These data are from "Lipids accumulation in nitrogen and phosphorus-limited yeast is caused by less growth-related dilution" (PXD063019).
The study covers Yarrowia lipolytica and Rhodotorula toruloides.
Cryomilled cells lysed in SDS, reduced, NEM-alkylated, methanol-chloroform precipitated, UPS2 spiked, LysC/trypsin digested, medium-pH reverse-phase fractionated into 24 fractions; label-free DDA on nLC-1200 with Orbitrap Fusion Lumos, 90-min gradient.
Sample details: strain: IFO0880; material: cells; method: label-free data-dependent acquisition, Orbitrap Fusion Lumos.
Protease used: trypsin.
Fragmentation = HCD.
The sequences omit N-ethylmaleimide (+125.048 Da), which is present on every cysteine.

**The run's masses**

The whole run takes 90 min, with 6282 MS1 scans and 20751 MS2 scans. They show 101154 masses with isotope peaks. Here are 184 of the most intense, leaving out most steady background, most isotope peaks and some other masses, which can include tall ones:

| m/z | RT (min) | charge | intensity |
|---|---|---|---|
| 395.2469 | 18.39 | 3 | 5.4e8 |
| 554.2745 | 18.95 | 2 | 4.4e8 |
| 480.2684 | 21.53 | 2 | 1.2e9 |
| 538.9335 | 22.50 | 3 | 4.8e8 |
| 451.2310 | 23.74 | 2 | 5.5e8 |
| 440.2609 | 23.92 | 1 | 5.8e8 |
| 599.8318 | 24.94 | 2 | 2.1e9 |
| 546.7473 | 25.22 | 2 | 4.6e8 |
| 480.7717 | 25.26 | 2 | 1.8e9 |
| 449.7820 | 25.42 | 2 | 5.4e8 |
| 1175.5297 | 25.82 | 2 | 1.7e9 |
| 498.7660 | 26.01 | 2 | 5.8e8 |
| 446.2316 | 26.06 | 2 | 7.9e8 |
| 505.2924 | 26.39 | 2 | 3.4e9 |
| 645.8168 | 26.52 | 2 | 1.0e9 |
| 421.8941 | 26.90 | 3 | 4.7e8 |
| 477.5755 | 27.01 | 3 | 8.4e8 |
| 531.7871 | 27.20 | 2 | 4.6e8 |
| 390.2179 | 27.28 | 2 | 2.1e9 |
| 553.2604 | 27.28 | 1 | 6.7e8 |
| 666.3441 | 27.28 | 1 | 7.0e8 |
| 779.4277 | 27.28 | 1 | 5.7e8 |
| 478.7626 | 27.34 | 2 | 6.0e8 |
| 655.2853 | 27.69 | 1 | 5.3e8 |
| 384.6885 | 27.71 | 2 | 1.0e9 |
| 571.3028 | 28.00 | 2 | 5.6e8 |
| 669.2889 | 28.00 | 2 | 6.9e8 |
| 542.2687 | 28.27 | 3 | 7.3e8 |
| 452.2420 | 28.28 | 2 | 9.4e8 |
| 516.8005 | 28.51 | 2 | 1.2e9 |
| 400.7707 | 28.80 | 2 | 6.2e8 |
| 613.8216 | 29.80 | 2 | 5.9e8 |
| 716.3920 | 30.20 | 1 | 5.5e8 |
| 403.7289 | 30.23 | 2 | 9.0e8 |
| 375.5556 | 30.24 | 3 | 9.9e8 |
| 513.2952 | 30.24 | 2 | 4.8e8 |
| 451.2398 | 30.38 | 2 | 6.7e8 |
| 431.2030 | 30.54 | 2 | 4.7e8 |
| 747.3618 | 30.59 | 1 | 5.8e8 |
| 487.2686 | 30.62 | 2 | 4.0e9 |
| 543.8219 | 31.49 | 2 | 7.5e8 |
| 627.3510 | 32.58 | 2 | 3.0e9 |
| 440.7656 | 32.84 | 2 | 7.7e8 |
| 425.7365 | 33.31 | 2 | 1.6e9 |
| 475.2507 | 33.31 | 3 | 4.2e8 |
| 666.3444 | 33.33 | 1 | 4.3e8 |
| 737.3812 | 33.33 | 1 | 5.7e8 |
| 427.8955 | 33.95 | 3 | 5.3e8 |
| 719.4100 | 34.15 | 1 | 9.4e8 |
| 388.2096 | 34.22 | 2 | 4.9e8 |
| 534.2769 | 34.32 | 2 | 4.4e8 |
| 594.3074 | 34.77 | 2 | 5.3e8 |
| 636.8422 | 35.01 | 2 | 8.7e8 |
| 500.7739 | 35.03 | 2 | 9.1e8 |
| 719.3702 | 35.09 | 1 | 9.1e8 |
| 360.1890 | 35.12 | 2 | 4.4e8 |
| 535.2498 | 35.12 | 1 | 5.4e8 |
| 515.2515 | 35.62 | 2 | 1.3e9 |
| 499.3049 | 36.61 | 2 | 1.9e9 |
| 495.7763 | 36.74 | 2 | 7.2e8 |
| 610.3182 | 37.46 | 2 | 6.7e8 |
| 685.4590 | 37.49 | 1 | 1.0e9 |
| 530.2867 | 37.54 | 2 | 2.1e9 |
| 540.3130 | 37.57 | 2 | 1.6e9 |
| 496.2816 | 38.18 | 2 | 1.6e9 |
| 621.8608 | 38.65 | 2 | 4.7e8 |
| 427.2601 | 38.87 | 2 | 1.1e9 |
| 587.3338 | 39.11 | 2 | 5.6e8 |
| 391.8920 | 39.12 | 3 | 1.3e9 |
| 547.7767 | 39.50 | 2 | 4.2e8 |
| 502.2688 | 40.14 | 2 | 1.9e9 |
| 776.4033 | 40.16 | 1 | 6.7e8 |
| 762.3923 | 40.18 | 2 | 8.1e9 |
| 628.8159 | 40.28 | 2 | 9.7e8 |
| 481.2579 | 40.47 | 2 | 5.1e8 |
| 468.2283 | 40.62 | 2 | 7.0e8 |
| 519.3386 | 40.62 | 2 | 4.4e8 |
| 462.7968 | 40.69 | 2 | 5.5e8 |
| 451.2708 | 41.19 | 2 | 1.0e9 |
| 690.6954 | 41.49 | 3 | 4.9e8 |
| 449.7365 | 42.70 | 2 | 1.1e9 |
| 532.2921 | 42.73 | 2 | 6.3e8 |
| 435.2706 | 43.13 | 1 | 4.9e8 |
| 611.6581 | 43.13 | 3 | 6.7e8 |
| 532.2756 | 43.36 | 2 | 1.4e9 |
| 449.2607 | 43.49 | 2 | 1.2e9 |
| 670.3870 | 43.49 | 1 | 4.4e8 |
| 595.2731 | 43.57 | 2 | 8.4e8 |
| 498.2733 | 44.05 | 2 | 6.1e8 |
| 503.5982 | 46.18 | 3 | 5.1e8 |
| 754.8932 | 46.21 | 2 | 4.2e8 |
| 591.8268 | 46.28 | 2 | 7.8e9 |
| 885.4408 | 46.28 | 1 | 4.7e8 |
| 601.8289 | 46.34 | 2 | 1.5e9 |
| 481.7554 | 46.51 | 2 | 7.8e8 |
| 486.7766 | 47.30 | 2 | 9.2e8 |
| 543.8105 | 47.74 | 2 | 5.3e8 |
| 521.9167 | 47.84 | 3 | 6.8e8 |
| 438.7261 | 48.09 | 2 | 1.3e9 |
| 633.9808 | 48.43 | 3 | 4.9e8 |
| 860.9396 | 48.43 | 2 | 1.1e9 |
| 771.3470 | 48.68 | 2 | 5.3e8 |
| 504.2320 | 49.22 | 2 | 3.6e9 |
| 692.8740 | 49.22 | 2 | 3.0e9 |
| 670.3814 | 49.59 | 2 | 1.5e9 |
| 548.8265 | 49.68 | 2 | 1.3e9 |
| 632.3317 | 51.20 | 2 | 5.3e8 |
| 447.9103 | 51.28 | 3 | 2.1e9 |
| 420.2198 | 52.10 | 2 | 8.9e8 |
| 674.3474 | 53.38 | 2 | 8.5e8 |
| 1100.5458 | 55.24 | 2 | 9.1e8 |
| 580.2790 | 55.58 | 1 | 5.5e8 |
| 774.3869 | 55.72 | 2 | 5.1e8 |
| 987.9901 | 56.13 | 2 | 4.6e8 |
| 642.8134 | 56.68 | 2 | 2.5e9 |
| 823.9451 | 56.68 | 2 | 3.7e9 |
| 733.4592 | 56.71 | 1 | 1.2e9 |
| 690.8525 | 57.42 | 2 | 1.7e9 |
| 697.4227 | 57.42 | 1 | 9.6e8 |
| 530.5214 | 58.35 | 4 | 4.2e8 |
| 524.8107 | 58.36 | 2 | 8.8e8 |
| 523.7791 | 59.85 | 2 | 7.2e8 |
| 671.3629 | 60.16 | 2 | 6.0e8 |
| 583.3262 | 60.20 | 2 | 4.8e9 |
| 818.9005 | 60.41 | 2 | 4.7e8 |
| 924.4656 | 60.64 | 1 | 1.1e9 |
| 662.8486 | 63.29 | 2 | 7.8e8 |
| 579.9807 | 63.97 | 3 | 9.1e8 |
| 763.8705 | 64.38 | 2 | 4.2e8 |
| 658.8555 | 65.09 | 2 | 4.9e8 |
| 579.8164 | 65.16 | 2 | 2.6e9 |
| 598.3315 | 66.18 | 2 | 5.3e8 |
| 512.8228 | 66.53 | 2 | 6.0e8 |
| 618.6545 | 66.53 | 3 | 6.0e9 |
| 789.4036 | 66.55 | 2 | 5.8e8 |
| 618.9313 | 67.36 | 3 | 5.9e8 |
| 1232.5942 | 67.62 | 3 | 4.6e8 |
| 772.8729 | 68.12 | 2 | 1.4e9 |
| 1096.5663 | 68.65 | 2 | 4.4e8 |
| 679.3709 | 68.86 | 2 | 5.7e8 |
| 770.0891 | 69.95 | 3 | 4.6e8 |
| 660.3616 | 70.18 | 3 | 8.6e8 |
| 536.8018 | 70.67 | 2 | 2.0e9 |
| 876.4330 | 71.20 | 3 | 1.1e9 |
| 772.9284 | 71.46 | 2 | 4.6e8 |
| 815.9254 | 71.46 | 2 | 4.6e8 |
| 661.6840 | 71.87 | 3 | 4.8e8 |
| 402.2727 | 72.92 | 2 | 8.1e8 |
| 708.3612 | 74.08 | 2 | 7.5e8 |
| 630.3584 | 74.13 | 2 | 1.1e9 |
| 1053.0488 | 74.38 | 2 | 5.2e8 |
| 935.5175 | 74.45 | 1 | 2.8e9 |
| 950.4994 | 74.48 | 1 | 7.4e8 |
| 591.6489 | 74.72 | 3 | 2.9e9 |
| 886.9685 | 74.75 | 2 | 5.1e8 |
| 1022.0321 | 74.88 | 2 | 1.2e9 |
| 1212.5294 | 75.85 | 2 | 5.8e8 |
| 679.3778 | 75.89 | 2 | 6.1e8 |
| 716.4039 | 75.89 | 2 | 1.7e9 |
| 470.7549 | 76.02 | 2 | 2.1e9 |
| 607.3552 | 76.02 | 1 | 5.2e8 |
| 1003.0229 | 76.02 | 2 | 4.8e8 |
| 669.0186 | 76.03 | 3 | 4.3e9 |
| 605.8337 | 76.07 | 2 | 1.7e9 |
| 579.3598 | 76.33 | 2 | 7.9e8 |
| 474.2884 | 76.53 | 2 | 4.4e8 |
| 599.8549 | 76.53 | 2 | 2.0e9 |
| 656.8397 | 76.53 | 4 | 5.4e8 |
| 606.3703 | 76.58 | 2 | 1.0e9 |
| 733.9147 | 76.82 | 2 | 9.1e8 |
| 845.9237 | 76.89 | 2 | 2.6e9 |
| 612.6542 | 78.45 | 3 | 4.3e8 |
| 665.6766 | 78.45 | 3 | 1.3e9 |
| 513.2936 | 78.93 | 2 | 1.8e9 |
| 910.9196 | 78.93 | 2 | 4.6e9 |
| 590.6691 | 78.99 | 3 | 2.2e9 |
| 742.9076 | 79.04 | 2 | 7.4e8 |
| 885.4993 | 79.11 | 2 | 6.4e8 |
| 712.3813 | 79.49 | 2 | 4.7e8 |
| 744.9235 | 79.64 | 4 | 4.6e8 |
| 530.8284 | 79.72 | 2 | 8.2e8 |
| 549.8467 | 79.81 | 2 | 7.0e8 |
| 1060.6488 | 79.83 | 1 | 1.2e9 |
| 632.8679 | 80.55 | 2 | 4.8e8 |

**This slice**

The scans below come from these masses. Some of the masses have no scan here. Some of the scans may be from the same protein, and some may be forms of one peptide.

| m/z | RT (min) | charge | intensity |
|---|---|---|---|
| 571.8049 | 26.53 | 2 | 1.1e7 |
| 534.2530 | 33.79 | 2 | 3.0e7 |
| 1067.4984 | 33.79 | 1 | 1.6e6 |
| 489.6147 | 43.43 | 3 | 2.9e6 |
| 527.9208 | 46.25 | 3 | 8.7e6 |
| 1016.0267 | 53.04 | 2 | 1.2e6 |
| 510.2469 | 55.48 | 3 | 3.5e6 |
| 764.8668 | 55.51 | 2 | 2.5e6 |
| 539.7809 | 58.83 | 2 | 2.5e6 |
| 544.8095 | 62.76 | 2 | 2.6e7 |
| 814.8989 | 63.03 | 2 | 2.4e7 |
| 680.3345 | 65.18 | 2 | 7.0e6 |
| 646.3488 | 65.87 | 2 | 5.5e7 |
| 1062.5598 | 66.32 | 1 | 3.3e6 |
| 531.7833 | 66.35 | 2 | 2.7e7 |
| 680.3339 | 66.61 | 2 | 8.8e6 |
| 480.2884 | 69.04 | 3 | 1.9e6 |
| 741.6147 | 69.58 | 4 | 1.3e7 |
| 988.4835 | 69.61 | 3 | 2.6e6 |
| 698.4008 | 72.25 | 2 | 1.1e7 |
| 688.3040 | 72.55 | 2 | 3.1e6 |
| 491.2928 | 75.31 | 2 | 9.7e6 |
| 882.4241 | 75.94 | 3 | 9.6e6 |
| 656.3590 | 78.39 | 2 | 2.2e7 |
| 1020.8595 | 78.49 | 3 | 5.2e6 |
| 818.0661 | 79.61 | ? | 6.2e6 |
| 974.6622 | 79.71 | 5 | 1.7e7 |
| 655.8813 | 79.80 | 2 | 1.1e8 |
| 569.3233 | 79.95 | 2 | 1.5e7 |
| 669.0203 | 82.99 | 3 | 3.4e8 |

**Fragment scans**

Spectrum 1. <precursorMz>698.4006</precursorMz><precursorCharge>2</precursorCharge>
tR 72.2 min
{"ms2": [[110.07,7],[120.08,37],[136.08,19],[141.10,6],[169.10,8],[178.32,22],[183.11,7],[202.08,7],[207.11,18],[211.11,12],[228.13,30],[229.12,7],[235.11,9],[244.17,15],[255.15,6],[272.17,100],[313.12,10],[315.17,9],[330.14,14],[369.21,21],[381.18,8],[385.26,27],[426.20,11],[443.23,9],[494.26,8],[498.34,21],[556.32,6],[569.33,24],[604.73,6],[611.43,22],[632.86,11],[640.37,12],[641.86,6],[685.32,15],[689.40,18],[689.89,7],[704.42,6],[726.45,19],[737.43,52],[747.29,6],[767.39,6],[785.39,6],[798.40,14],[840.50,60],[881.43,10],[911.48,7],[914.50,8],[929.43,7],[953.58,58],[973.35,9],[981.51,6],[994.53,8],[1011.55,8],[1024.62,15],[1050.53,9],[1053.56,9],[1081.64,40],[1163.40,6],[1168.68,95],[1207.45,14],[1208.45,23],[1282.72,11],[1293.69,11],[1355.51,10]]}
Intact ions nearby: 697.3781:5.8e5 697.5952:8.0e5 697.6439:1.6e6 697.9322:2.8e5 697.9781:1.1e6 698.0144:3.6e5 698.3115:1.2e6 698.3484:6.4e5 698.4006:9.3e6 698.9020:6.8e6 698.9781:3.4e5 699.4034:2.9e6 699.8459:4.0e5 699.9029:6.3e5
Labelled peaks: 272.17: y2; 385.26: y3; 498.34: y4; 611.43: y5; 726.45: y6; 840.50: y7; 953.58: y8; 1024.62: y9; 1081.64: y10; 1168.68: y11; 1282.72: y12; 641.86: y12^2; 228.13: b2; 315.17: b3; 443.23: b5; 556.32: b6; 785.39: b8; 1011.55: b10; 255.15: y2-NH3; 632.86: y12-H2O^2; 211.11: b2-NH3; 426.20: b5-NH3; 881.43: b9-NH3; 994.53: b10-NH3; 689.40: precursor-H2O^2; 689.89: precursor-NH3^2; 202.08: NS internal; 330.14: NSGA internal
Best hit: INSGALNDILIPR 99%
Probably mixed in: LDHQLVDSAAMLICANPR/3 at m/z 698.01, with 229.12: b2; 685.32: y5; 798.40: y6; 911.48: y7; 1050.53: b10

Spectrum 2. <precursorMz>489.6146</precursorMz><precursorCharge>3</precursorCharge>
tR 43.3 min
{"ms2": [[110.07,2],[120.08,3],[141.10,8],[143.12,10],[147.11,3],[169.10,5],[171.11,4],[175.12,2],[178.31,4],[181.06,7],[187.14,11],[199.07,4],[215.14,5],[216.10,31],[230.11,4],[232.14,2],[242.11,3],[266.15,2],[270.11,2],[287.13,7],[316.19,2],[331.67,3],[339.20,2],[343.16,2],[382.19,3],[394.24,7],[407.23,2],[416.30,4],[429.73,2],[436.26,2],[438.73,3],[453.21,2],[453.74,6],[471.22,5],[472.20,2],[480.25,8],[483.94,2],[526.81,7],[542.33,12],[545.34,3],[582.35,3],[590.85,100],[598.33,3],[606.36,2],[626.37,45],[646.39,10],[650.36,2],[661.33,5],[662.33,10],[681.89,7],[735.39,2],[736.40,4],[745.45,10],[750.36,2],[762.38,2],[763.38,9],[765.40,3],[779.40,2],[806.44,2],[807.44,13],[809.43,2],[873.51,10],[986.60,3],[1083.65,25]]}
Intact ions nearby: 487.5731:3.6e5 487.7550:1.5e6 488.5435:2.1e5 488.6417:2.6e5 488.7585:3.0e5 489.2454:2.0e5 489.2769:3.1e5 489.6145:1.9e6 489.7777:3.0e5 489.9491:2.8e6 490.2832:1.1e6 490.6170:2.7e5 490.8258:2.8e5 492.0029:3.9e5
Labelled peaks: 147.11: y1; 416.30: y3; 545.34: y4; 646.39: y5; 745.45: y6; 873.51: y7; 986.60: y8; 1083.65: y9; 542.33: y9^2; 590.85: y10^2; 394.24: y10^3; 626.37: y11^2; 216.10: b2; 287.13: b3; 582.35: y10-NH3^2; 681.89: y12-NH3^2; 199.07: b2-NH3; 270.11: b3-NH3; 483.94: precursor-NH3^3; 141.10: AP-CO internal; 169.10: AP internal; 266.15: APP internal; 339.20: PIQ internal; 436.26: PPIQ internal
Best hit: SQAPPIQVTELRK 99%

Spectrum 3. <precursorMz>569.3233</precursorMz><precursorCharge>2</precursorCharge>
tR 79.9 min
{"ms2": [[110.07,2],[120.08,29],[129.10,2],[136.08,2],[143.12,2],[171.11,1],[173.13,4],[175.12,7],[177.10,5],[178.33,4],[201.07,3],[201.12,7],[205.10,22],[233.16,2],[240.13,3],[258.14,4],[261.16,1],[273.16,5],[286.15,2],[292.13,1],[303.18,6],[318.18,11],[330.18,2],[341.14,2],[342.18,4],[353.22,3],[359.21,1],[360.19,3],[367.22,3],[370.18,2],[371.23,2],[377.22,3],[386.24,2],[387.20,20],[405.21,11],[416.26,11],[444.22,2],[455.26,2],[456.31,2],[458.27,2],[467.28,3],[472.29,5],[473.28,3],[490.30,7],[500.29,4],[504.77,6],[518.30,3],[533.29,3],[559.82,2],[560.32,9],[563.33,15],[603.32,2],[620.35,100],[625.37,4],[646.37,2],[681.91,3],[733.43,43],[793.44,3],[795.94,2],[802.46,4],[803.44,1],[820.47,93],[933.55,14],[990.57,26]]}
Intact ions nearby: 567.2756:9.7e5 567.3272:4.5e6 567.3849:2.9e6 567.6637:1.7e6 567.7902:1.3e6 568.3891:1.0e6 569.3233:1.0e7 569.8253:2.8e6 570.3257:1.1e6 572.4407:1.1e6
Labelled peaks: 175.12: y1; 303.18: y2; 416.26: y3; 563.33: y4; 620.35: y5; 733.43: y6; 367.22: y6^2; 820.47: y7; 933.55: y8; 467.28: y8^2; 990.57: y9; 205.10: b2; 318.18: b3; 405.21: b4; 518.30: b5; 286.15: y2-NH3; 603.32: y5-NH3; 802.46: y7-H2O; 803.44: y7-NH3; 458.27: y8-H2O^2; 387.20: b4-H2O; 500.29: b5-H2O; 177.10: a2; 377.22: a4; 490.30: a5; 560.32: precursor-H2O^2; 143.12: GL-CO internal; 171.11: GL internal; 173.13: LS-CO internal; 201.12: LS internal; 233.16: FI-CO internal; 240.13: GLS-H2O internal; 258.14: GLS internal; 261.16: FI internal; 371.23: GLSL internal; 120.08: Imm-F
Best hit: FGLSLGFIQR 99%

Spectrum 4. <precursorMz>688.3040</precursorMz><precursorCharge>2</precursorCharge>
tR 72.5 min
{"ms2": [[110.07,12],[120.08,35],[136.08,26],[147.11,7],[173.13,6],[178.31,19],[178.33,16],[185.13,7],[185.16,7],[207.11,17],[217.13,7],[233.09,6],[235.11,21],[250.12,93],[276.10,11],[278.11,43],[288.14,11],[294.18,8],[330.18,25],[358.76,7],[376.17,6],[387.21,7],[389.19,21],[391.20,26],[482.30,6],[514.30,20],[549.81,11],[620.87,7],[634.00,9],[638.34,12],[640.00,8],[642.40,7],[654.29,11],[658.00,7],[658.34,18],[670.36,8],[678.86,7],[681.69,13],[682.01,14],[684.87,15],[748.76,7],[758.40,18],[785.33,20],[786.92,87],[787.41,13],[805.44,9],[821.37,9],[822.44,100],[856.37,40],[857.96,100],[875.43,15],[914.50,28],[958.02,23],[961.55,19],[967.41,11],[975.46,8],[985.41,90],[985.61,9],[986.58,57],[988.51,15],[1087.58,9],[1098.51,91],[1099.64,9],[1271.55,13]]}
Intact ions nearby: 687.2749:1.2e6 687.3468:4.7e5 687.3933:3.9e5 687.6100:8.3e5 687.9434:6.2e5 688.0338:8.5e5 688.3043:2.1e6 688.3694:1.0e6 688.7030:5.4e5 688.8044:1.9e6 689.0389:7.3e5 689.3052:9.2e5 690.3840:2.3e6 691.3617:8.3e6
Labelled peaks: 147.11: y1; 294.18: y2; 654.29: y5; 785.33: y6; 856.37: y7; 985.41: y8; 1098.51: y9; 278.11: b2; 391.20: b3; 967.41: y8-H2O; 250.12: a2; 120.08: Imm-F; 136.08: Imm-Y
Best hit: NYIEAMNDMFK 99%

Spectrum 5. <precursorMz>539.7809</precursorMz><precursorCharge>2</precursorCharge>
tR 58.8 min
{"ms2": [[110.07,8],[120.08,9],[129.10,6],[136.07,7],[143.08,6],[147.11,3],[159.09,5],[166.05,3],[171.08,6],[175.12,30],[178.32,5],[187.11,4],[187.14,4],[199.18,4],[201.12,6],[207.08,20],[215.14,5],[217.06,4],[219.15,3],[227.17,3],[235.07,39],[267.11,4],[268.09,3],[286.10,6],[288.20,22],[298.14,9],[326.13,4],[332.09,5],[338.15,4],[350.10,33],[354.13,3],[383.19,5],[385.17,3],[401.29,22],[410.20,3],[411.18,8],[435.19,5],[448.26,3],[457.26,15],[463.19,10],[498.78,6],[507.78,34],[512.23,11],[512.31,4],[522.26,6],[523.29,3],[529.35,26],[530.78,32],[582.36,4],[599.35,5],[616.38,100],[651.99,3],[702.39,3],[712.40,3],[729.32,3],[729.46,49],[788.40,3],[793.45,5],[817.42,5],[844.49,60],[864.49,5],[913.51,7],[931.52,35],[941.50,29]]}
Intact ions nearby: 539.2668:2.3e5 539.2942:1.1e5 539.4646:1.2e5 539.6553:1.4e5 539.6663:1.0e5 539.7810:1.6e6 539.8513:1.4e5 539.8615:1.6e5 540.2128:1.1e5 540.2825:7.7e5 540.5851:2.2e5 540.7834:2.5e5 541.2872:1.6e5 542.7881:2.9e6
Labelled peaks: 175.12: y1; 288.20: y2; 401.29: y3; 529.35: y4; 616.38: y5; 729.46: y6; 844.49: y7; 931.52: y8; 235.07: b2; 350.10: b3; 463.19: b4; 599.35: y5-NH3; 913.51: y8-H2O; 457.26: y8-H2O^2; 171.08: b2-CH4SO; 217.06: b2-H2O; 286.10: b3-CH4SO; 332.09: b3-H2O; 207.08: a2; 435.19: a4; 507.78: precursor-CH4SO^2; 530.78: precursor-H2O^2; 199.18: LL-CO internal; 201.12: LS internal; 227.17: LL internal
Best hit: M[Oxidation]SDLSQLLR 99%

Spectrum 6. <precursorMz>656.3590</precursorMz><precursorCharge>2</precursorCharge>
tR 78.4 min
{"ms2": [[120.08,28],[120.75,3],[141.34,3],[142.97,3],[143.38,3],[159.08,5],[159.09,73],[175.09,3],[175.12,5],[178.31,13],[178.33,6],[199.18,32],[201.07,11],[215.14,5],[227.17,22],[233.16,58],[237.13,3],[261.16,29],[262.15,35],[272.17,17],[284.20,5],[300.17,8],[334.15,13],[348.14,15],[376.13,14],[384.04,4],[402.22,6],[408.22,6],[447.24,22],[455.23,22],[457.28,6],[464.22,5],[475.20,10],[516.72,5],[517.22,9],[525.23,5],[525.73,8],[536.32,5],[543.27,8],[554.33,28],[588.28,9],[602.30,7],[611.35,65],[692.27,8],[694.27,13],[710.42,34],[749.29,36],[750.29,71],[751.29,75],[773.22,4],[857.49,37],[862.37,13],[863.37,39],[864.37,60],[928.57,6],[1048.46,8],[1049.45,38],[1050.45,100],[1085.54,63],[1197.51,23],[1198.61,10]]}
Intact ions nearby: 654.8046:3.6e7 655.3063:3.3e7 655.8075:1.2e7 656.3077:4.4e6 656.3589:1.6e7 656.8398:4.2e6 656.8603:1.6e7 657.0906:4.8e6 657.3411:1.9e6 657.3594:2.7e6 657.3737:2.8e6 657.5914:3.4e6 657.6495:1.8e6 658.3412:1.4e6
Labelled peaks: 457.28: y5; 554.33: y6; 611.35: y7; 710.42: y8; 857.49: y9; 1085.54: y10; 543.27: y10^2; 227.17: b2; 455.23: b3; 602.30: b4; 199.18: a2; 408.22: PPGVG internal; 475.20: CFV internal; 588.28: LCFV internal; 120.08: Imm-F
Best hit: ILCFVGPPGVGK 98%
Probably mixed in: IFWLGCSDSR/2 at m/z 654.80, with 175.12: y1; 261.16: b2; 262.15: y2; 447.24: b3; 692.27: y5; 749.29: y6; 862.37: y7

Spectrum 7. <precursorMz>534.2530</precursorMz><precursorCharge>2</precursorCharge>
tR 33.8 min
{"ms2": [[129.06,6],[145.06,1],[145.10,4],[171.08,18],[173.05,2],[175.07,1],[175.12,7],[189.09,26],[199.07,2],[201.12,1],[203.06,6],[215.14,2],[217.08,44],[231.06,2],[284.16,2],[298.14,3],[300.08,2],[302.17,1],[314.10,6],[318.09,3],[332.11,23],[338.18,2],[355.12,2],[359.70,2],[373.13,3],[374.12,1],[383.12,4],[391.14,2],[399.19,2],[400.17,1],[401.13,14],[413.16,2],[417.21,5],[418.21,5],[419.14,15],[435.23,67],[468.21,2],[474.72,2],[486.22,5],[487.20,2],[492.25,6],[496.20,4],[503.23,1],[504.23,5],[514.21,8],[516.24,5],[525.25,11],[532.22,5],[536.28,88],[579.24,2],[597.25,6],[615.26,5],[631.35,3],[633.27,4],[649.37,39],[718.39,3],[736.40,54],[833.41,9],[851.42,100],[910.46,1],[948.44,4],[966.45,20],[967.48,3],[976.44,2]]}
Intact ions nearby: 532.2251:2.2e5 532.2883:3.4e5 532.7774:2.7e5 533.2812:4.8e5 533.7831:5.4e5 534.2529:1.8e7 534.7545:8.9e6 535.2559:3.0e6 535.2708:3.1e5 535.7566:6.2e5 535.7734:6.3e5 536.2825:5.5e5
Labelled peaks: 175.12: y1; 338.18: y2; 435.23: y3; 536.28: y4; 649.37: y5; 736.40: y6; 851.42: y7; 966.45: y8; 217.08: b2; 332.11: b3; 419.14: b4; 532.22: b5; 633.27: b6; 418.21: y3-NH3; 631.35: y5-H2O; 718.39: y6-H2O; 359.70: y6-H2O^2; 833.41: y7-H2O; 417.21: y7-H2O^2; 948.44: y8-H2O; 474.72: y8-H2O^2; 199.07: b2-H2O; 314.10: b3-H2O; 401.13: b4-H2O; 514.21: b5-H2O; 615.26: b6-H2O; 189.09: a2; 391.14: a4; 504.23: a5; 525.25: precursor-H2O^2; 175.07: DS-CO internal; 201.12: SL internal; 203.06: DS internal; 215.14: LT internal; 231.06: DD internal; 284.16: SLT-H2O internal; 300.08: DDS-H2O internal; 302.17: SLT internal; 318.09: DDS internal
Best hit: TDDSLTPYR 99%

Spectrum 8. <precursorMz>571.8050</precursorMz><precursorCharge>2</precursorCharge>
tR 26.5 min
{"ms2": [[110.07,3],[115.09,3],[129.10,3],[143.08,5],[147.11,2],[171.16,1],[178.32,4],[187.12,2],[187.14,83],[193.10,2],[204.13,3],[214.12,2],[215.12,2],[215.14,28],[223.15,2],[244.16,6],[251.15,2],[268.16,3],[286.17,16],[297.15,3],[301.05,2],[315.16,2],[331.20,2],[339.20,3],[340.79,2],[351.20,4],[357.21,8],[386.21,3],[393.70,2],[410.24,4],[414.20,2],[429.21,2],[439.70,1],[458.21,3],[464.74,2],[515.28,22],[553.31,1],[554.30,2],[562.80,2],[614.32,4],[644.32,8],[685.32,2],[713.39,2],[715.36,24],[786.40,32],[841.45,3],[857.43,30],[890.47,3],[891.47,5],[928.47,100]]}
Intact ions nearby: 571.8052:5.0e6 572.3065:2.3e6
Labelled peaks: 147.11: y1; 244.16: y2; 331.20: y3; 515.28: y5; 644.32: y6; 715.36: y7; 786.40: y8; 393.70: y8^2; 857.43: y9; 928.47: y10; 464.74: y10^2; 215.14: b2; 286.17: b3; 357.21: b4; 129.10: y1-H2O; 268.16: b3-H2O; 339.20: b4-H2O; 410.24: b5-H2O; 187.14: a2; 562.80: precursor-H2O^2; 115.09: AA-CO internal; 143.08: AA internal; 214.12: AAA internal
Best hit: TIAAAAEPSSPK 99%

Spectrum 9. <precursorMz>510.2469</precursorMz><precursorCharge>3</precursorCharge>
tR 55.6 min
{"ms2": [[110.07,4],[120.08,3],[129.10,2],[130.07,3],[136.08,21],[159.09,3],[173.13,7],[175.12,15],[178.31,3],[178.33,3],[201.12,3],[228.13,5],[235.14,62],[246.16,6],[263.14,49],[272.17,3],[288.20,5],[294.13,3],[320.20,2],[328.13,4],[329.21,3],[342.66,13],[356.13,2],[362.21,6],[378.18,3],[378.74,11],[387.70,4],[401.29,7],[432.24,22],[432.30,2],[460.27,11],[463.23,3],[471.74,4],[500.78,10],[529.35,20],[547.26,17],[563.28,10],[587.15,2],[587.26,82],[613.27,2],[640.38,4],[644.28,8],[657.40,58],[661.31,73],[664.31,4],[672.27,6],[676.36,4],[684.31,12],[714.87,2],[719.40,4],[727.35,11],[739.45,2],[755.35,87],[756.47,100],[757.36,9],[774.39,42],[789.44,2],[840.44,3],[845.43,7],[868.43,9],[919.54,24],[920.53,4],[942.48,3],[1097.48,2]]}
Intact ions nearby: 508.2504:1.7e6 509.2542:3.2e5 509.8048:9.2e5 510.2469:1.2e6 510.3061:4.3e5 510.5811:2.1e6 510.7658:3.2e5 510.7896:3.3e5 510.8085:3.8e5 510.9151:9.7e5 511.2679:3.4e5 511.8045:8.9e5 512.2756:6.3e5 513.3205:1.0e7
Labelled peaks: 175.12: y1; 246.16: y2; 432.24: y3; 547.26: y4; 661.31: y5; 774.39: y6; 387.70: y6^2; 845.43: y7; 942.48: y8; 471.74: y8^2; 587.26: b4; 294.13: b4^2; 684.31: b5; 342.66: b5^2; 755.35: b6; 378.18: b6^2; 868.43: b7; 644.28: y5-NH3; 757.36: y6-NH3; 463.23: y8-NH3^2; 727.35: a6; 840.44: a7; 228.13: LN internal; 159.09: Imm-W
Best hit: REWDPALNDWAR 99%
Probably mixed in: VYVQQLLR/2 at m/z 509.81, with 263.14: b2; 288.20: y2; 362.21: b3; 401.29: y3; 529.35: y4; 657.40: y5; 756.47: y6; 919.54: y7

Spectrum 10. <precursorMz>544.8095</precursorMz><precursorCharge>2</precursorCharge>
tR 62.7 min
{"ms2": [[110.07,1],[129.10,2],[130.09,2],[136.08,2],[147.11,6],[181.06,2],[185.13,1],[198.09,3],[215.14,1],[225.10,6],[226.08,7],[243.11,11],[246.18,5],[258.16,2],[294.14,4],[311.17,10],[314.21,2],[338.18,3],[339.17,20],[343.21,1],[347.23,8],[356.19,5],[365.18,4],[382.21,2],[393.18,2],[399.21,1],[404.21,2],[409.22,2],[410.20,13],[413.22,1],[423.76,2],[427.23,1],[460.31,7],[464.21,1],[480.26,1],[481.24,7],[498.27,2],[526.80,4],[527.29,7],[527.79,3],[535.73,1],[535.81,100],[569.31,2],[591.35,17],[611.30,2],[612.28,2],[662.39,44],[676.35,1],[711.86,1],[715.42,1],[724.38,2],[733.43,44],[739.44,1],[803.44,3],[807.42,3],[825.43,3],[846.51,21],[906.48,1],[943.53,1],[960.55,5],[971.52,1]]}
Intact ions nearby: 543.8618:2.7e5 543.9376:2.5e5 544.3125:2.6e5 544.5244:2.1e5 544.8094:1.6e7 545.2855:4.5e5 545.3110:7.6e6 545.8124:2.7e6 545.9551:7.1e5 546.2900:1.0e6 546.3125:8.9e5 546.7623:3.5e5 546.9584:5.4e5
Labelled peaks: 147.11: y1; 246.18: y2; 347.23: y3; 460.31: y4; 591.35: y5; 662.39: y6; 733.43: y7; 846.51: y8; 423.76: y8^2; 960.55: y9; 243.11: b2; 356.19: b3; 427.23: b4; 129.10: y1-H2O; 130.09: y1-NH3; 715.42: y7-H2O; 943.53: y9-NH3; 225.10: b2-H2O; 226.08: b2-NH3; 338.18: b3-H2O; 339.17: b3-NH3; 409.22: b4-H2O; 410.20: b4-NH3; 480.26: b5-H2O; 481.24: b5-NH3; 611.30: b6-H2O; 612.28: b6-NH3; 724.38: b7-H2O; 825.43: b8-H2O; 535.81: precursor-H2O^2; 185.13: LA internal; 215.14: LT internal; 314.21: LTV internal
Best hit: QNLAAMLTVK 99%

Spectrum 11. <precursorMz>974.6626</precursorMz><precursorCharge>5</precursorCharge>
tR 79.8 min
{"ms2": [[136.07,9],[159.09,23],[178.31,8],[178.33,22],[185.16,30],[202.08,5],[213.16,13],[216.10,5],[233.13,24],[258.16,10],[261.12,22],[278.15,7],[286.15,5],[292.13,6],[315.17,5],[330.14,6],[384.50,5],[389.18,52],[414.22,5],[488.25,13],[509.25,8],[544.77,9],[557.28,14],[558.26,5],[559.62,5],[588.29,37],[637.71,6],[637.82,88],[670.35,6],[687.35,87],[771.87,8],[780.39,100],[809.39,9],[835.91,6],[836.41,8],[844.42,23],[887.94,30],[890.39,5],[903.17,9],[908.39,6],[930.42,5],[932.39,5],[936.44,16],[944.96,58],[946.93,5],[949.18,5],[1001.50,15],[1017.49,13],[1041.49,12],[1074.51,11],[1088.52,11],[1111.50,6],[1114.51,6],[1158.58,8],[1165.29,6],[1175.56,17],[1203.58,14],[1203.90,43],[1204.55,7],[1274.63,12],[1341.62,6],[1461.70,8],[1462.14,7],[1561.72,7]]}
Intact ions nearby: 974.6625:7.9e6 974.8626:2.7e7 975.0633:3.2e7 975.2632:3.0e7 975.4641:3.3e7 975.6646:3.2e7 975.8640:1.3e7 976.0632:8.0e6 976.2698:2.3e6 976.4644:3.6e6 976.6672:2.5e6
Labelled peaks: no assignments
Best hit: unknown

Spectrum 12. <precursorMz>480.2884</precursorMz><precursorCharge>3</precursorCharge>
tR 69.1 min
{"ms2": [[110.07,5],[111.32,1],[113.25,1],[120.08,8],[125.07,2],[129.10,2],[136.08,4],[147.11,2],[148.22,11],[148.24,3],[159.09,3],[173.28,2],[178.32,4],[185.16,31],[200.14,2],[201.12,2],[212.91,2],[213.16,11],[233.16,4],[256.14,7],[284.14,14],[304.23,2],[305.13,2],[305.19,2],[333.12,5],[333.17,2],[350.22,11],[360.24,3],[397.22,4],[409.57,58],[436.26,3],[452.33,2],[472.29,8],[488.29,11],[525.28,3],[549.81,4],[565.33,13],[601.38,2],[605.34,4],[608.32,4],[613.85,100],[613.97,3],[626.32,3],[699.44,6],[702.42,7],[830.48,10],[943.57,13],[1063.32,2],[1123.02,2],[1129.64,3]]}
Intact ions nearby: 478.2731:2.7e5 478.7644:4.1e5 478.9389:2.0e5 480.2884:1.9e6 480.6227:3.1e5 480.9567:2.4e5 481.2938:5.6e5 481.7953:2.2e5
Labelled peaks: 147.11: y1; 360.24: y3; 488.29: y4; 601.38: y5; 702.42: y6; 830.48: y7; 943.57: y8; 472.29: y8^2; 1129.64: y9; 565.33: y9^2; 613.85: y10^2; 409.57: y10^3; 213.16: b2; 129.10: y1-H2O; 605.34: y10-NH3^2; 185.16: a2; 256.14: PW-CO internal; 284.14: PW internal; 397.22: LPW internal; 525.28: PWLQ internal; 159.09: Imm-W
Best hit: VLPWLQTLQGRK 99%

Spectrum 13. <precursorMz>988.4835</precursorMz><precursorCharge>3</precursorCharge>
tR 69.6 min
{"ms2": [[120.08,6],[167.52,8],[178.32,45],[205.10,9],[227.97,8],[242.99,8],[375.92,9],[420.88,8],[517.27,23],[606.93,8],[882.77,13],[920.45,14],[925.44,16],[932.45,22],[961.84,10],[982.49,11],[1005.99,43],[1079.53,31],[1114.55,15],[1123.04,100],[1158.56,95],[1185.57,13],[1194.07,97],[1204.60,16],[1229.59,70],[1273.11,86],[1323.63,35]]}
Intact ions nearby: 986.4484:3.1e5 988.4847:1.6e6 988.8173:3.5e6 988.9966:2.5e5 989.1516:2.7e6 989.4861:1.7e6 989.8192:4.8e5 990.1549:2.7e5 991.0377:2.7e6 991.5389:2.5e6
Labelled peaks: 517.27: y5; 1114.55: y11; 932.45: y18^2; 1005.99: y19^2; 1079.53: y20^2; 1123.04: y21^2; 1158.56: y22^2; 1194.07: y23^2; 1229.59: y24^2; 1273.11: y25^2; 1323.63: y26^2; 920.45: y27^3; 205.10: b2; 120.08: Imm-F
Best hit: FGLTSAAASFFGSSRPHQPSNLADTGPSR 90%

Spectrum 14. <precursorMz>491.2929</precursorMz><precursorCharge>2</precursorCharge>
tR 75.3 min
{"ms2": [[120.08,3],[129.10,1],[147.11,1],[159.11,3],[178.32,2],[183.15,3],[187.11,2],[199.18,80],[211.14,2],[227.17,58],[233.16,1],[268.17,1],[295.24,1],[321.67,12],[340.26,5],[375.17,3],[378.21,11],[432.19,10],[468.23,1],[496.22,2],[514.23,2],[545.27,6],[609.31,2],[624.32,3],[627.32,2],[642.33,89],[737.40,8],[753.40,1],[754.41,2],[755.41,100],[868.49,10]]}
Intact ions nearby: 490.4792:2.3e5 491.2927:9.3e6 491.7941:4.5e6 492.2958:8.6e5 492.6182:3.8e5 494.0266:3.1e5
Labelled peaks: 147.11: y1; 375.17: y2; 432.19: y3; 545.27: y4; 642.33: y5; 321.67: y5^2; 755.41: y6; 378.21: y6^2; 868.49: y7; 227.17: b2; 340.26: b3; 129.10: y1-H2O; 199.18: a2; 183.15: LP-CO internal; 211.14: LP internal; 268.17: PLG internal; 496.22: PLGC internal
Best hit: LILPLGCK 99%

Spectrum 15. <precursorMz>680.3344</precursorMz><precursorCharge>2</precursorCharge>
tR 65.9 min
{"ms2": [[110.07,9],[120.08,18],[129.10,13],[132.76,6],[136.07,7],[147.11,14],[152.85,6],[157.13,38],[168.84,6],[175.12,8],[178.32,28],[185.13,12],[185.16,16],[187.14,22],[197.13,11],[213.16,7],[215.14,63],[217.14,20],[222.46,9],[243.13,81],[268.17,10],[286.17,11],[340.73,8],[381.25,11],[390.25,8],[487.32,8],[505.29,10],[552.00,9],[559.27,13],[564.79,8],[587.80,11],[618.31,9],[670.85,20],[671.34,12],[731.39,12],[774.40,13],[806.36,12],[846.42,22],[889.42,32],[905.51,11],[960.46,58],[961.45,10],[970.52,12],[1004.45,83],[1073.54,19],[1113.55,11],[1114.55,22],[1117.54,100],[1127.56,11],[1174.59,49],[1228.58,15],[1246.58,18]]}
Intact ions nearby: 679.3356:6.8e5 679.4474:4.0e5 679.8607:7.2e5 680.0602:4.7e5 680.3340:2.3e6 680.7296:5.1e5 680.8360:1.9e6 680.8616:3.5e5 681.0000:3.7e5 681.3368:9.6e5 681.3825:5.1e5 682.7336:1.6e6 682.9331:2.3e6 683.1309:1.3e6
Labelled peaks: 147.11: y1; 487.32: y4; 774.40: y7; 889.42: y8; 1004.45: y9; 1117.54: y10; 559.27: y10^2; 1246.58: y11; 243.13: b2; 129.10: y1-H2O; 1228.58: y11-H2O; 215.14: a2
Best hit: LEIDDDGDNLLK 99%

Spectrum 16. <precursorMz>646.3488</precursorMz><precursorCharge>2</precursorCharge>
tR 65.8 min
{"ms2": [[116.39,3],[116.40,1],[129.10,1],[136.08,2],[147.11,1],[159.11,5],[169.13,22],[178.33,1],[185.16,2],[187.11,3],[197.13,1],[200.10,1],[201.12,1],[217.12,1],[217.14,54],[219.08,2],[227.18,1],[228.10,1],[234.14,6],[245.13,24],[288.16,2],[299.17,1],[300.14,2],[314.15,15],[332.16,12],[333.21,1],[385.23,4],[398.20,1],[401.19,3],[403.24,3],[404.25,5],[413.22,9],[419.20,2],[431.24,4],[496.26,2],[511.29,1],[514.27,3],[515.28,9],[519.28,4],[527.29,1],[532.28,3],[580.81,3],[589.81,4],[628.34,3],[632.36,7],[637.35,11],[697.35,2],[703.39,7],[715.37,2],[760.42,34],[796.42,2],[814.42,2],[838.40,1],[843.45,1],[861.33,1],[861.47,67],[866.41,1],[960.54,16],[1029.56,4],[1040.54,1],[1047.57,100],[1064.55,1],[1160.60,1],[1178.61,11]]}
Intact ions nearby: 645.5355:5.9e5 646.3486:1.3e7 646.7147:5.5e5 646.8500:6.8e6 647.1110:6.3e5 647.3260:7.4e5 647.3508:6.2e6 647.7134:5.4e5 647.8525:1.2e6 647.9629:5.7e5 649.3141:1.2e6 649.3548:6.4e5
Labelled peaks: 147.11: y1; 234.14: y2; 333.21: y3; 404.25: y4; 519.28: y5; 632.36: y6; 703.39: y7; 760.42: y8; 861.47: y9; 960.54: y10; 1047.57: y11; 1178.61: y12; 589.81: y12^2; 245.13: b2; 332.16: b3; 431.24: b4; 532.28: b5; 129.10: y1-H2O; 217.12: y2-NH3; 843.45: y9-H2O; 1029.56: y11-H2O; 515.28: y11-H2O^2; 1160.60: y12-H2O; 580.81: y12-H2O^2; 314.15: b3-H2O; 413.22: b4-H2O; 514.27: b5-H2O; 1040.54: b11-H2O; 217.14: a2; 403.24: a4; 637.35: precursor-H2O^2; 159.11: SV-CO internal; 187.11: SV internal; 201.12: VT internal; 219.08: MS internal; 288.16: SVT internal; 419.20: MSVT internal
Best hit: IMSVTGALDAVSK 99%

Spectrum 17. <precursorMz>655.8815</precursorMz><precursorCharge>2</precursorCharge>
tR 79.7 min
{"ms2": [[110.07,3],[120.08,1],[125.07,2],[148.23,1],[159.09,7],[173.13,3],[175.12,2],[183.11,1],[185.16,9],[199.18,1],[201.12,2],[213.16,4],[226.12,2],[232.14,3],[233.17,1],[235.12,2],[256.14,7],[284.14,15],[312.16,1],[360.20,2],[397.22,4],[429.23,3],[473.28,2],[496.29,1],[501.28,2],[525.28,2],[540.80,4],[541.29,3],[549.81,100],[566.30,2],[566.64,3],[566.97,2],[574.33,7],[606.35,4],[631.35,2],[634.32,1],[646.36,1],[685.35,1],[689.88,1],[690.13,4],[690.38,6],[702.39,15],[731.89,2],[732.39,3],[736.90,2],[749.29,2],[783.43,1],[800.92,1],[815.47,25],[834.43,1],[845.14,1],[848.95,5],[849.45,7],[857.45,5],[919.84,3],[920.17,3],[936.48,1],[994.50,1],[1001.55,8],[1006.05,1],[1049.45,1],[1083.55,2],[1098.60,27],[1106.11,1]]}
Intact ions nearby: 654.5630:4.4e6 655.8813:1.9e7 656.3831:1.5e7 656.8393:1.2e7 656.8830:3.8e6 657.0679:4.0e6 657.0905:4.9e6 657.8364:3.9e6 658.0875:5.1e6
Compared with scan 12, this peptide measures about 128.09 Da lighter. Shared peaks include that scan's b2. Moved by the same mass: scan 12's y3 to 232.14 (y2 here), y4 to 360.20 (y3 here), y5 to 473.28 (y4 here), y6 to 574.33 (y5 here), y7 to 702.39 (y6 here).
Labelled peaks: 175.12: y1; 232.14: y2; 360.20: y3; 473.28: y4; 574.33: y5; 702.39: y6; 815.47: y7; 1001.55: y8; 501.28: y8^2; 1098.60: y9; 549.81: y9^2; 606.35: y10^2; 213.16: b2; 496.29: b4; 540.80: y9-H2O^2; 541.29: y9-NH3^2; 185.16: a2; 256.14: PW-CO internal; 284.14: PW internal; 397.22: LPW internal; 525.28: PWLQ internal; 159.09: Imm-W
Best hit: VLPWLQTLQGR 99%

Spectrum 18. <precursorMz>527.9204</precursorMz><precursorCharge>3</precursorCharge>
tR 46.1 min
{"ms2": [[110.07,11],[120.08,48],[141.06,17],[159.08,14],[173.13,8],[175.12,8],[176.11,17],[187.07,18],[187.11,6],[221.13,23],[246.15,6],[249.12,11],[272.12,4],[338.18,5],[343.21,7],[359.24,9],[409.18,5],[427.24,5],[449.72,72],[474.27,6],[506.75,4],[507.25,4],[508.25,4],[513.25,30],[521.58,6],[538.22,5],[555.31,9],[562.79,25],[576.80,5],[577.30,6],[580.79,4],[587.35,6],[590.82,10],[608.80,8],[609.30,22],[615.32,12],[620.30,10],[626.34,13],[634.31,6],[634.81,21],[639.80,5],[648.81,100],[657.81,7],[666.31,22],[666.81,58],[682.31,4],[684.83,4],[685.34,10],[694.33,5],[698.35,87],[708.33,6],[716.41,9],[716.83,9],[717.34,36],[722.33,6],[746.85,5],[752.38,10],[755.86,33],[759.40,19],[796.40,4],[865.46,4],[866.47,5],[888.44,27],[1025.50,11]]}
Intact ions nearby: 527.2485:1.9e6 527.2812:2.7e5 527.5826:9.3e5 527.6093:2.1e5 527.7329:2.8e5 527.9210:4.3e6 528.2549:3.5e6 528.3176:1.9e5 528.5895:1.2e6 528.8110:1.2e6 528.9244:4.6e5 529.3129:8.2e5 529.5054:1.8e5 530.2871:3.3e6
Labelled peaks: 175.12: y1; 246.15: y2; 359.24: y3; 474.27: y4; 587.35: y5; 759.40: y7; 888.44: y8; 1025.50: y9; 513.25: y9^2; 562.79: y10^2; 620.30: y11^2; 648.81: y12^2; 698.35: y13^2; 755.86: y14^2; 187.07: b2; 639.80: y12-H2O^2; 746.85: y14-H2O^2; 159.08: a2; 272.12: DVG internal; 409.18: GDVH internal; 110.07: Imm-H
Best hit: ADVGDVHEGDLDLAR 99%

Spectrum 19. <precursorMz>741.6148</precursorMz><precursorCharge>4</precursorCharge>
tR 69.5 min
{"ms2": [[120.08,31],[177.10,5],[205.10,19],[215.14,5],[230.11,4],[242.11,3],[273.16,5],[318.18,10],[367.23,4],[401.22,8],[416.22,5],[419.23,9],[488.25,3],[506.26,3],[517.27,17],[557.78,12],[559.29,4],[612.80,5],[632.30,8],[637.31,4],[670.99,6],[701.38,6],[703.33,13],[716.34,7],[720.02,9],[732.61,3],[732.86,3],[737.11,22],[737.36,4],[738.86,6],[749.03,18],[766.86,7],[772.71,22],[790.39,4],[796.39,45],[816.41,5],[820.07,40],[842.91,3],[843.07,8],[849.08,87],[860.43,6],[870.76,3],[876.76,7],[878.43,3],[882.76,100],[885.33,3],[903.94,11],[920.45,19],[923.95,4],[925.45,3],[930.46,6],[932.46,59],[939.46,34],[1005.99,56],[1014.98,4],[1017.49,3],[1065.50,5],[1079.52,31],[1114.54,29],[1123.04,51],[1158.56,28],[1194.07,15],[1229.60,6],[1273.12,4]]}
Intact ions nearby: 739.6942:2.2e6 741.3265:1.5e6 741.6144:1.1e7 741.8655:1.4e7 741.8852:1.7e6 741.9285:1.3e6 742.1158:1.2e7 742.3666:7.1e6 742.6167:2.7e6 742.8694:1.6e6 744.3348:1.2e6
The same neutral mass as scan 13, in a different charge state and at about the same time. Recurring here: scan 13's y19^2, y20^2, y21^2, y22^2, y23^2, y24^2, y25^2 and y27^3.
Labelled peaks: 416.22: y4; 517.27: y5; 632.30: y6; 703.33: y7; 816.41: y8; 930.46: y9; 1017.49: y10; 1114.54: y11; 557.78: y11^2; 738.86: y14^2; 860.43: y16^2; 903.94: y17^2; 932.46: y18^2; 1005.99: y19^2; 670.99: y19^3; 1079.52: y20^2; 720.02: y20^3; 1123.04: y21^2; 749.03: y21^3; 1158.56: y22^2; 772.71: y22^3; 1194.07: y23^2; 796.39: y23^3; 1229.60: y24^2; 820.07: y24^3; 1273.12: y25^2; 849.08: y25^3; 882.76: y26^3; 920.45: y27^3; 939.46: y28^3; 205.10: b2; 318.18: b3; 419.23: b4; 506.26: b5; 925.45: b18^2; 612.80: y12-H2O^2; 923.95: y18-NH3^2; 401.22: b4-H2O; 488.25: b5-H2O; 559.29: b6-H2O; 1065.50: b21-H2O^2; 177.10: a2; 737.11: precursor-H2O^4; 737.36: precursor-NH3^4; 215.14: LT internal; 230.11: SAA internal; 242.11: GPS internal; 120.08: Imm-F
Best hit: FGLTSAAASFFGSSRPHQPSNLADTGPSR 99%

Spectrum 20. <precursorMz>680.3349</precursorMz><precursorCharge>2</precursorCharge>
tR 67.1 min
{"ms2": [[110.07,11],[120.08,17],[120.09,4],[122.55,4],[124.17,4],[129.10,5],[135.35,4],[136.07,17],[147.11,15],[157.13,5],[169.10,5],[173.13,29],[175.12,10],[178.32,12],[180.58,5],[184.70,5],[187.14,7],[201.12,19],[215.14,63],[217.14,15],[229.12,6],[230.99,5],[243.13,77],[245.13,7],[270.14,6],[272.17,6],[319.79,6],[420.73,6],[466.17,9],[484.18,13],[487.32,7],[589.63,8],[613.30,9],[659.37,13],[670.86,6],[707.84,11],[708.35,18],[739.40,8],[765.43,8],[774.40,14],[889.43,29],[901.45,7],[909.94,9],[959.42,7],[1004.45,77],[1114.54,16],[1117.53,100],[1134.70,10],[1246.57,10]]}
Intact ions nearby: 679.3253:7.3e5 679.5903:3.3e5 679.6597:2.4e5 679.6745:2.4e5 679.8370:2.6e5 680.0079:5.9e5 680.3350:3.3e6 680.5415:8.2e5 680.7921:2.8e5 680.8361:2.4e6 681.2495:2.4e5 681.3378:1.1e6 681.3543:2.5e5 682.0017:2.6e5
Same precursor as scan 15. Recurring here: scan 15's b2, y1, y4, y7, y8, y9, y10 and y11.
Labelled peaks: 147.11: y1; 487.32: y4; 659.37: y6; 774.40: y7; 889.43: y8; 1004.45: y9; 1117.53: y10; 1246.57: y11; 243.13: b2; 129.10: y1-H2O; 215.14: a2; 201.12: ID-CO internal; 229.12: ID internal
Best hit: LEIDDDGDNLLK 99%

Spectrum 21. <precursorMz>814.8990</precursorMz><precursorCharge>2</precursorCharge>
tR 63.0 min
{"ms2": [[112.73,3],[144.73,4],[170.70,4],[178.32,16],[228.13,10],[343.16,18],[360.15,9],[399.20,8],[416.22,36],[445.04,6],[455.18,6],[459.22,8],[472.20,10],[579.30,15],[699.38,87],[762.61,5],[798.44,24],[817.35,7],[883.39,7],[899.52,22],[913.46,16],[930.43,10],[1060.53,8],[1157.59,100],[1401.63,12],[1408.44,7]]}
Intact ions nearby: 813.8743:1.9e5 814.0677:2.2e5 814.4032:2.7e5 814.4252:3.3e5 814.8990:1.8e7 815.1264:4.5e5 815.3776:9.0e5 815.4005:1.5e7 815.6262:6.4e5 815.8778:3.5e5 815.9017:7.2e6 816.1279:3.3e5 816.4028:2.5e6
Labelled peaks: 416.22: y4; 699.38: y7; 798.44: y8; 1060.53: y10; 1157.59: y11; 579.30: y11^2; 228.13: b2; 343.16: b3; 472.20: b4; 399.20: y4-NH3; 360.15: PFD internal; 459.22: PFDV internal
Best hit: INDEPFDVPSVPGSR 99%

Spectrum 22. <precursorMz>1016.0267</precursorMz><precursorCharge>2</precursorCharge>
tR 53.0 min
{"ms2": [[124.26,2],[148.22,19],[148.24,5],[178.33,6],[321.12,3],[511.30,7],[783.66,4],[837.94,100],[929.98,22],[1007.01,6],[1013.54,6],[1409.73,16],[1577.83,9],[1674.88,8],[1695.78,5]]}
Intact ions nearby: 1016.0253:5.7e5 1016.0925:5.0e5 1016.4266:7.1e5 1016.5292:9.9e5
Labelled peaks: 511.30: y5; 1013.54: y11; 1409.73: y15; 1577.83: y17; 1674.88: y18; 837.94: y18^2; 929.98: y20^2
Best hit: ATPSPPAPALDASAATTPAAPR 90%

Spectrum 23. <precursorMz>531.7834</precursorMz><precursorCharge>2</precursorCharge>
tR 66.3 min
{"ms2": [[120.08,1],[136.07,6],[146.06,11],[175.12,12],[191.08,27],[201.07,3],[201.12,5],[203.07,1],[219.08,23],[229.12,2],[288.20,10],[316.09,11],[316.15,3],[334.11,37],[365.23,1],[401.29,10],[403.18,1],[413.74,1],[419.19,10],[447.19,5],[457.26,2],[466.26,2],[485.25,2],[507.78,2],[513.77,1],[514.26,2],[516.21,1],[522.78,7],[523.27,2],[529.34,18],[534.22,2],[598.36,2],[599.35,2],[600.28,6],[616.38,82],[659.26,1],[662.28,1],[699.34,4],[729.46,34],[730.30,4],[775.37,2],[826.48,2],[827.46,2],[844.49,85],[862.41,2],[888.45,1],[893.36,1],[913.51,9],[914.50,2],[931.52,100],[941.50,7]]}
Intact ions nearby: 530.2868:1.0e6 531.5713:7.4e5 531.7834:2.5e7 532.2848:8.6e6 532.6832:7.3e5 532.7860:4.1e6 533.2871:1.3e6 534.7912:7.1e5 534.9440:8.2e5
Relative to scan 5, this peptide measures about 15.99 Da lighter. Shared peaks include that scan's y1, y2, y3, y4, y5, y6, y7 and y8. Moved by the same mass: that scan's b2 to 219.08, b3 to 334.11, b4 to 447.19.
Labelled peaks: 175.12: y1; 288.20: y2; 401.29: y3; 529.34: y4; 616.38: y5; 729.46: y6; 365.23: y6^2; 844.49: y7; 931.52: y8; 466.26: y8^2; 219.08: b2; 334.11: b3; 447.19: b4; 534.22: b5; 662.28: b6; 775.37: b7; 888.45: b8; 598.36: y5-H2O; 599.35: y5-NH3; 826.48: y7-H2O; 827.46: y7-NH3; 413.74: y7-H2O^2; 913.51: y8-H2O; 914.50: y8-NH3; 457.26: y8-H2O^2; 201.07: b2-H2O; 316.09: b3-H2O; 516.21: b5-H2O; 191.08: a2; 419.19: a4; 522.78: precursor-H2O^2; 523.27: precursor-NH3^2; 201.12: LS internal; 203.07: SD internal; 229.12: DL internal; 316.15: SDL internal; 403.18: SDLS internal
Best hit: MSDLSQLLR 99%

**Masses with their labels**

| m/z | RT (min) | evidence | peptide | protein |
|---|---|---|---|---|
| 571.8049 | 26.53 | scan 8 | TIAAAAEPSSPK | Proteophosphoglycan ppg4 (A0A2T0AFB4) |
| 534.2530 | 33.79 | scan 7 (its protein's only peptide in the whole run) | TDDSLTPYR | Actin filament binding protein (A0A2T0A707) (rests on one peptide) |
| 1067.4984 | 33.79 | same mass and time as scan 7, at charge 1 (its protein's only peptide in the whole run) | TDDSLTPYR | Actin filament binding protein (A0A2T0A707) (rests on one peptide) |
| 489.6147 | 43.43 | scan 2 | SQAPPIQVTELRK | Retrograde transporter (A0A2T0A6M7) |
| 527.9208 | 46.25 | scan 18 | ADVGDVHEGDLDLAR | Tr-type G domain-containing protein (A0A2T0AE85) |
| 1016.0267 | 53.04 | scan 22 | ATPSPPAPALDASAATTPAAPR | Retrograde transporter (A0A2T0A6M7) |
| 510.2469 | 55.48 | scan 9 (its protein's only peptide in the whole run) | REWDPALNDWAR | BY PROTMAP: gi|472587278|gb|EMS24777.1| long-chain acyl-CoA synthetase [Rhodosporidium toruloides NP11] gi|647401205|emb|CDR47287.1| RHTO0S14e01618g1_1 [Rhodosporidium toruloides] (A0A0K3CA61) (rests on one peptide) |
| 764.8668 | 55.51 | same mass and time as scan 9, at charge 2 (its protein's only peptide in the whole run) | REWDPALNDWAR | BY PROTMAP: gi|472587278|gb|EMS24777.1| long-chain acyl-CoA synthetase [Rhodosporidium toruloides NP11] gi|647401205|emb|CDR47287.1| RHTO0S14e01618g1_1 [Rhodosporidium toruloides] (A0A0K3CA61) (rests on one peptide) |
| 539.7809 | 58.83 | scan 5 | M[Oxidation]SDLSQLLR | Tr-type G domain-containing protein (A0A2T0AE85) |
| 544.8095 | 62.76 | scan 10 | QNLAAMLTVK | Uncharacterized protein (A0A0K3CQ95) |
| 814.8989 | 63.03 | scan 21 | INDEPFDVPSVPGSR | BY PROTMAP: gi|472588468|gb|EMS25940.1| poly(RC)-binding protein 2/3/4 [Rhodosporidium toruloides NP11] gi|647396260|emb|CDR38284.1| RHTO0S03e07580g1_1 [Rhodosporidium toruloides] (A0A0K3C869) |
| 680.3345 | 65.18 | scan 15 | LEIDDDGDNLLK | BY PROTMAP: gi|472588468|gb|EMS25940.1| poly(RC)-binding protein 2/3/4 [Rhodosporidium toruloides NP11] gi|647396260|emb|CDR38284.1| RHTO0S03e07580g1_1 [Rhodosporidium toruloides] (A0A0K3C869) |
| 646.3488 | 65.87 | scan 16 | IMSVTGALDAVSK | BY PROTMAP: gi|472588468|gb|EMS25940.1| poly(RC)-binding protein 2/3/4 [Rhodosporidium toruloides NP11] gi|647396260|emb|CDR38284.1| RHTO0S03e07580g1_1 [Rhodosporidium toruloides] (A0A0K3C869) |
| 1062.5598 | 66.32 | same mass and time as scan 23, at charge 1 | MSDLSQLLR | Tr-type G domain-containing protein (A0A2T0AE85) |
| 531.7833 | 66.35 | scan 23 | MSDLSQLLR | Tr-type G domain-containing protein (A0A2T0AE85) |
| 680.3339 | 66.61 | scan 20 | LEIDDDGDNLLK | BY PROTMAP: gi|472588468|gb|EMS25940.1| poly(RC)-binding protein 2/3/4 [Rhodosporidium toruloides NP11] gi|647396260|emb|CDR38284.1| RHTO0S03e07580g1_1 [Rhodosporidium toruloides] (A0A0K3C869) |
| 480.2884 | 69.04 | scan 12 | VLPWLQTLQGRK | Uncharacterized protein (A0A0K3CQ95) |
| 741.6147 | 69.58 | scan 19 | FGLTSAAASFFGSSRPHQPSNLADTGPSR | BY PROTMAP: gi|342319914|gb|EGU11859.1| Membrane protein [Rhodotorula glutinis ATCC 204091] (A0A0K3CDC5) |
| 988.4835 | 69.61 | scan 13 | FGLTSAAASFFGSSRPHQPSNLADTGPSR | BY PROTMAP: gi|342319914|gb|EGU11859.1| Membrane protein [Rhodotorula glutinis ATCC 204091] (A0A0K3CDC5) |
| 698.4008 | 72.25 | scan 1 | INSGALNDILIPR | Lon protease homolog, mitochondrial (A0A0K3C6Q9) |
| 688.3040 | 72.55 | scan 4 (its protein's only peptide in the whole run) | NYIEAMNDMFK | RHTO0S26e00892g1_1 (A0A061BHF4) (rests on one peptide) |
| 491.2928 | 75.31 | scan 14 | LILPLGCK | Lon protease homolog, mitochondrial (A0A0K3C6Q9) |
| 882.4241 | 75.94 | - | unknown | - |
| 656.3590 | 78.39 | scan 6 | ILCFVGPPGVGK | Lon protease homolog, mitochondrial (A0A0K3C6Q9) |
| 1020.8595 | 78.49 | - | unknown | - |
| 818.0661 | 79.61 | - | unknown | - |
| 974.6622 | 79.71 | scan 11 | unknown | - |
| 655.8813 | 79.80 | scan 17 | VLPWLQTLQGR | Uncharacterized protein (A0A0K3CQ95) |
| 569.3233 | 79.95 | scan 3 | FGLSLGFIQR | BY PROTMAP: gi|342319914|gb|EGU11859.1| Membrane protein [Rhodotorula glutinis ATCC 204091] (A0A0K3CDC5) |
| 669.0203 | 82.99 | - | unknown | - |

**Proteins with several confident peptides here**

- Scans 1, 6 and 14: 3 peptides of Lon protease homolog, mitochondrial (FGENESH: predicted gene_1.188, A0A0K3C6Q9). These scans cover residues 685-696, 1162-1169 and 1209-1221 of its 1226 residues.
- Scans 2 and 22: 2 peptides of Retrograde transporter (AAT19DRAFT_15239, A0A2T0A6M7). These scans cover residues 113-125 and 1268-1289 of its 1735 residues.
- Scans 3, 13 and 19: 2 peptides of BY PROTMAP: gi|342319914|gb|EGU11859.1| Membrane protein [Rhodotorula glutinis ATCC 204091] (FGENESH: predicted gene_2.211, A0A0K3CDC5). These scans cover residues 293-302 and 949-977 of its 1070 residues.
- Scans 5, 18 and 23: 2 peptides of Tr-type G domain-containing protein (AAT19DRAFT_13326, A0A2T0AE85). These scans cover residues 326-334 and 793-807 of its 965 residues.
- Scans 10, 12 and 17: 3 peptides of Uncharacterized protein (FGENESH: predicted gene_14.268, A0A0K3CQ95). These scans cover residues 275-296 of its 2058 residues.
- Scans 15, 16, 20 and 21: 3 peptides of BY PROTMAP: gi|472588468|gb|EMS25940.1| poly(RC)-binding protein 2/3/4 [Rhodosporidium toruloides NP11] gi|647396260|emb|CDR38284.1| RHTO0S03e07580g1_1 [Rhodosporidium toruloides] (FGENESH: predicted gene_1.556, A0A0K3C869). These scans cover residues 40-51, 148-160 and 169-183 of its 379 residues.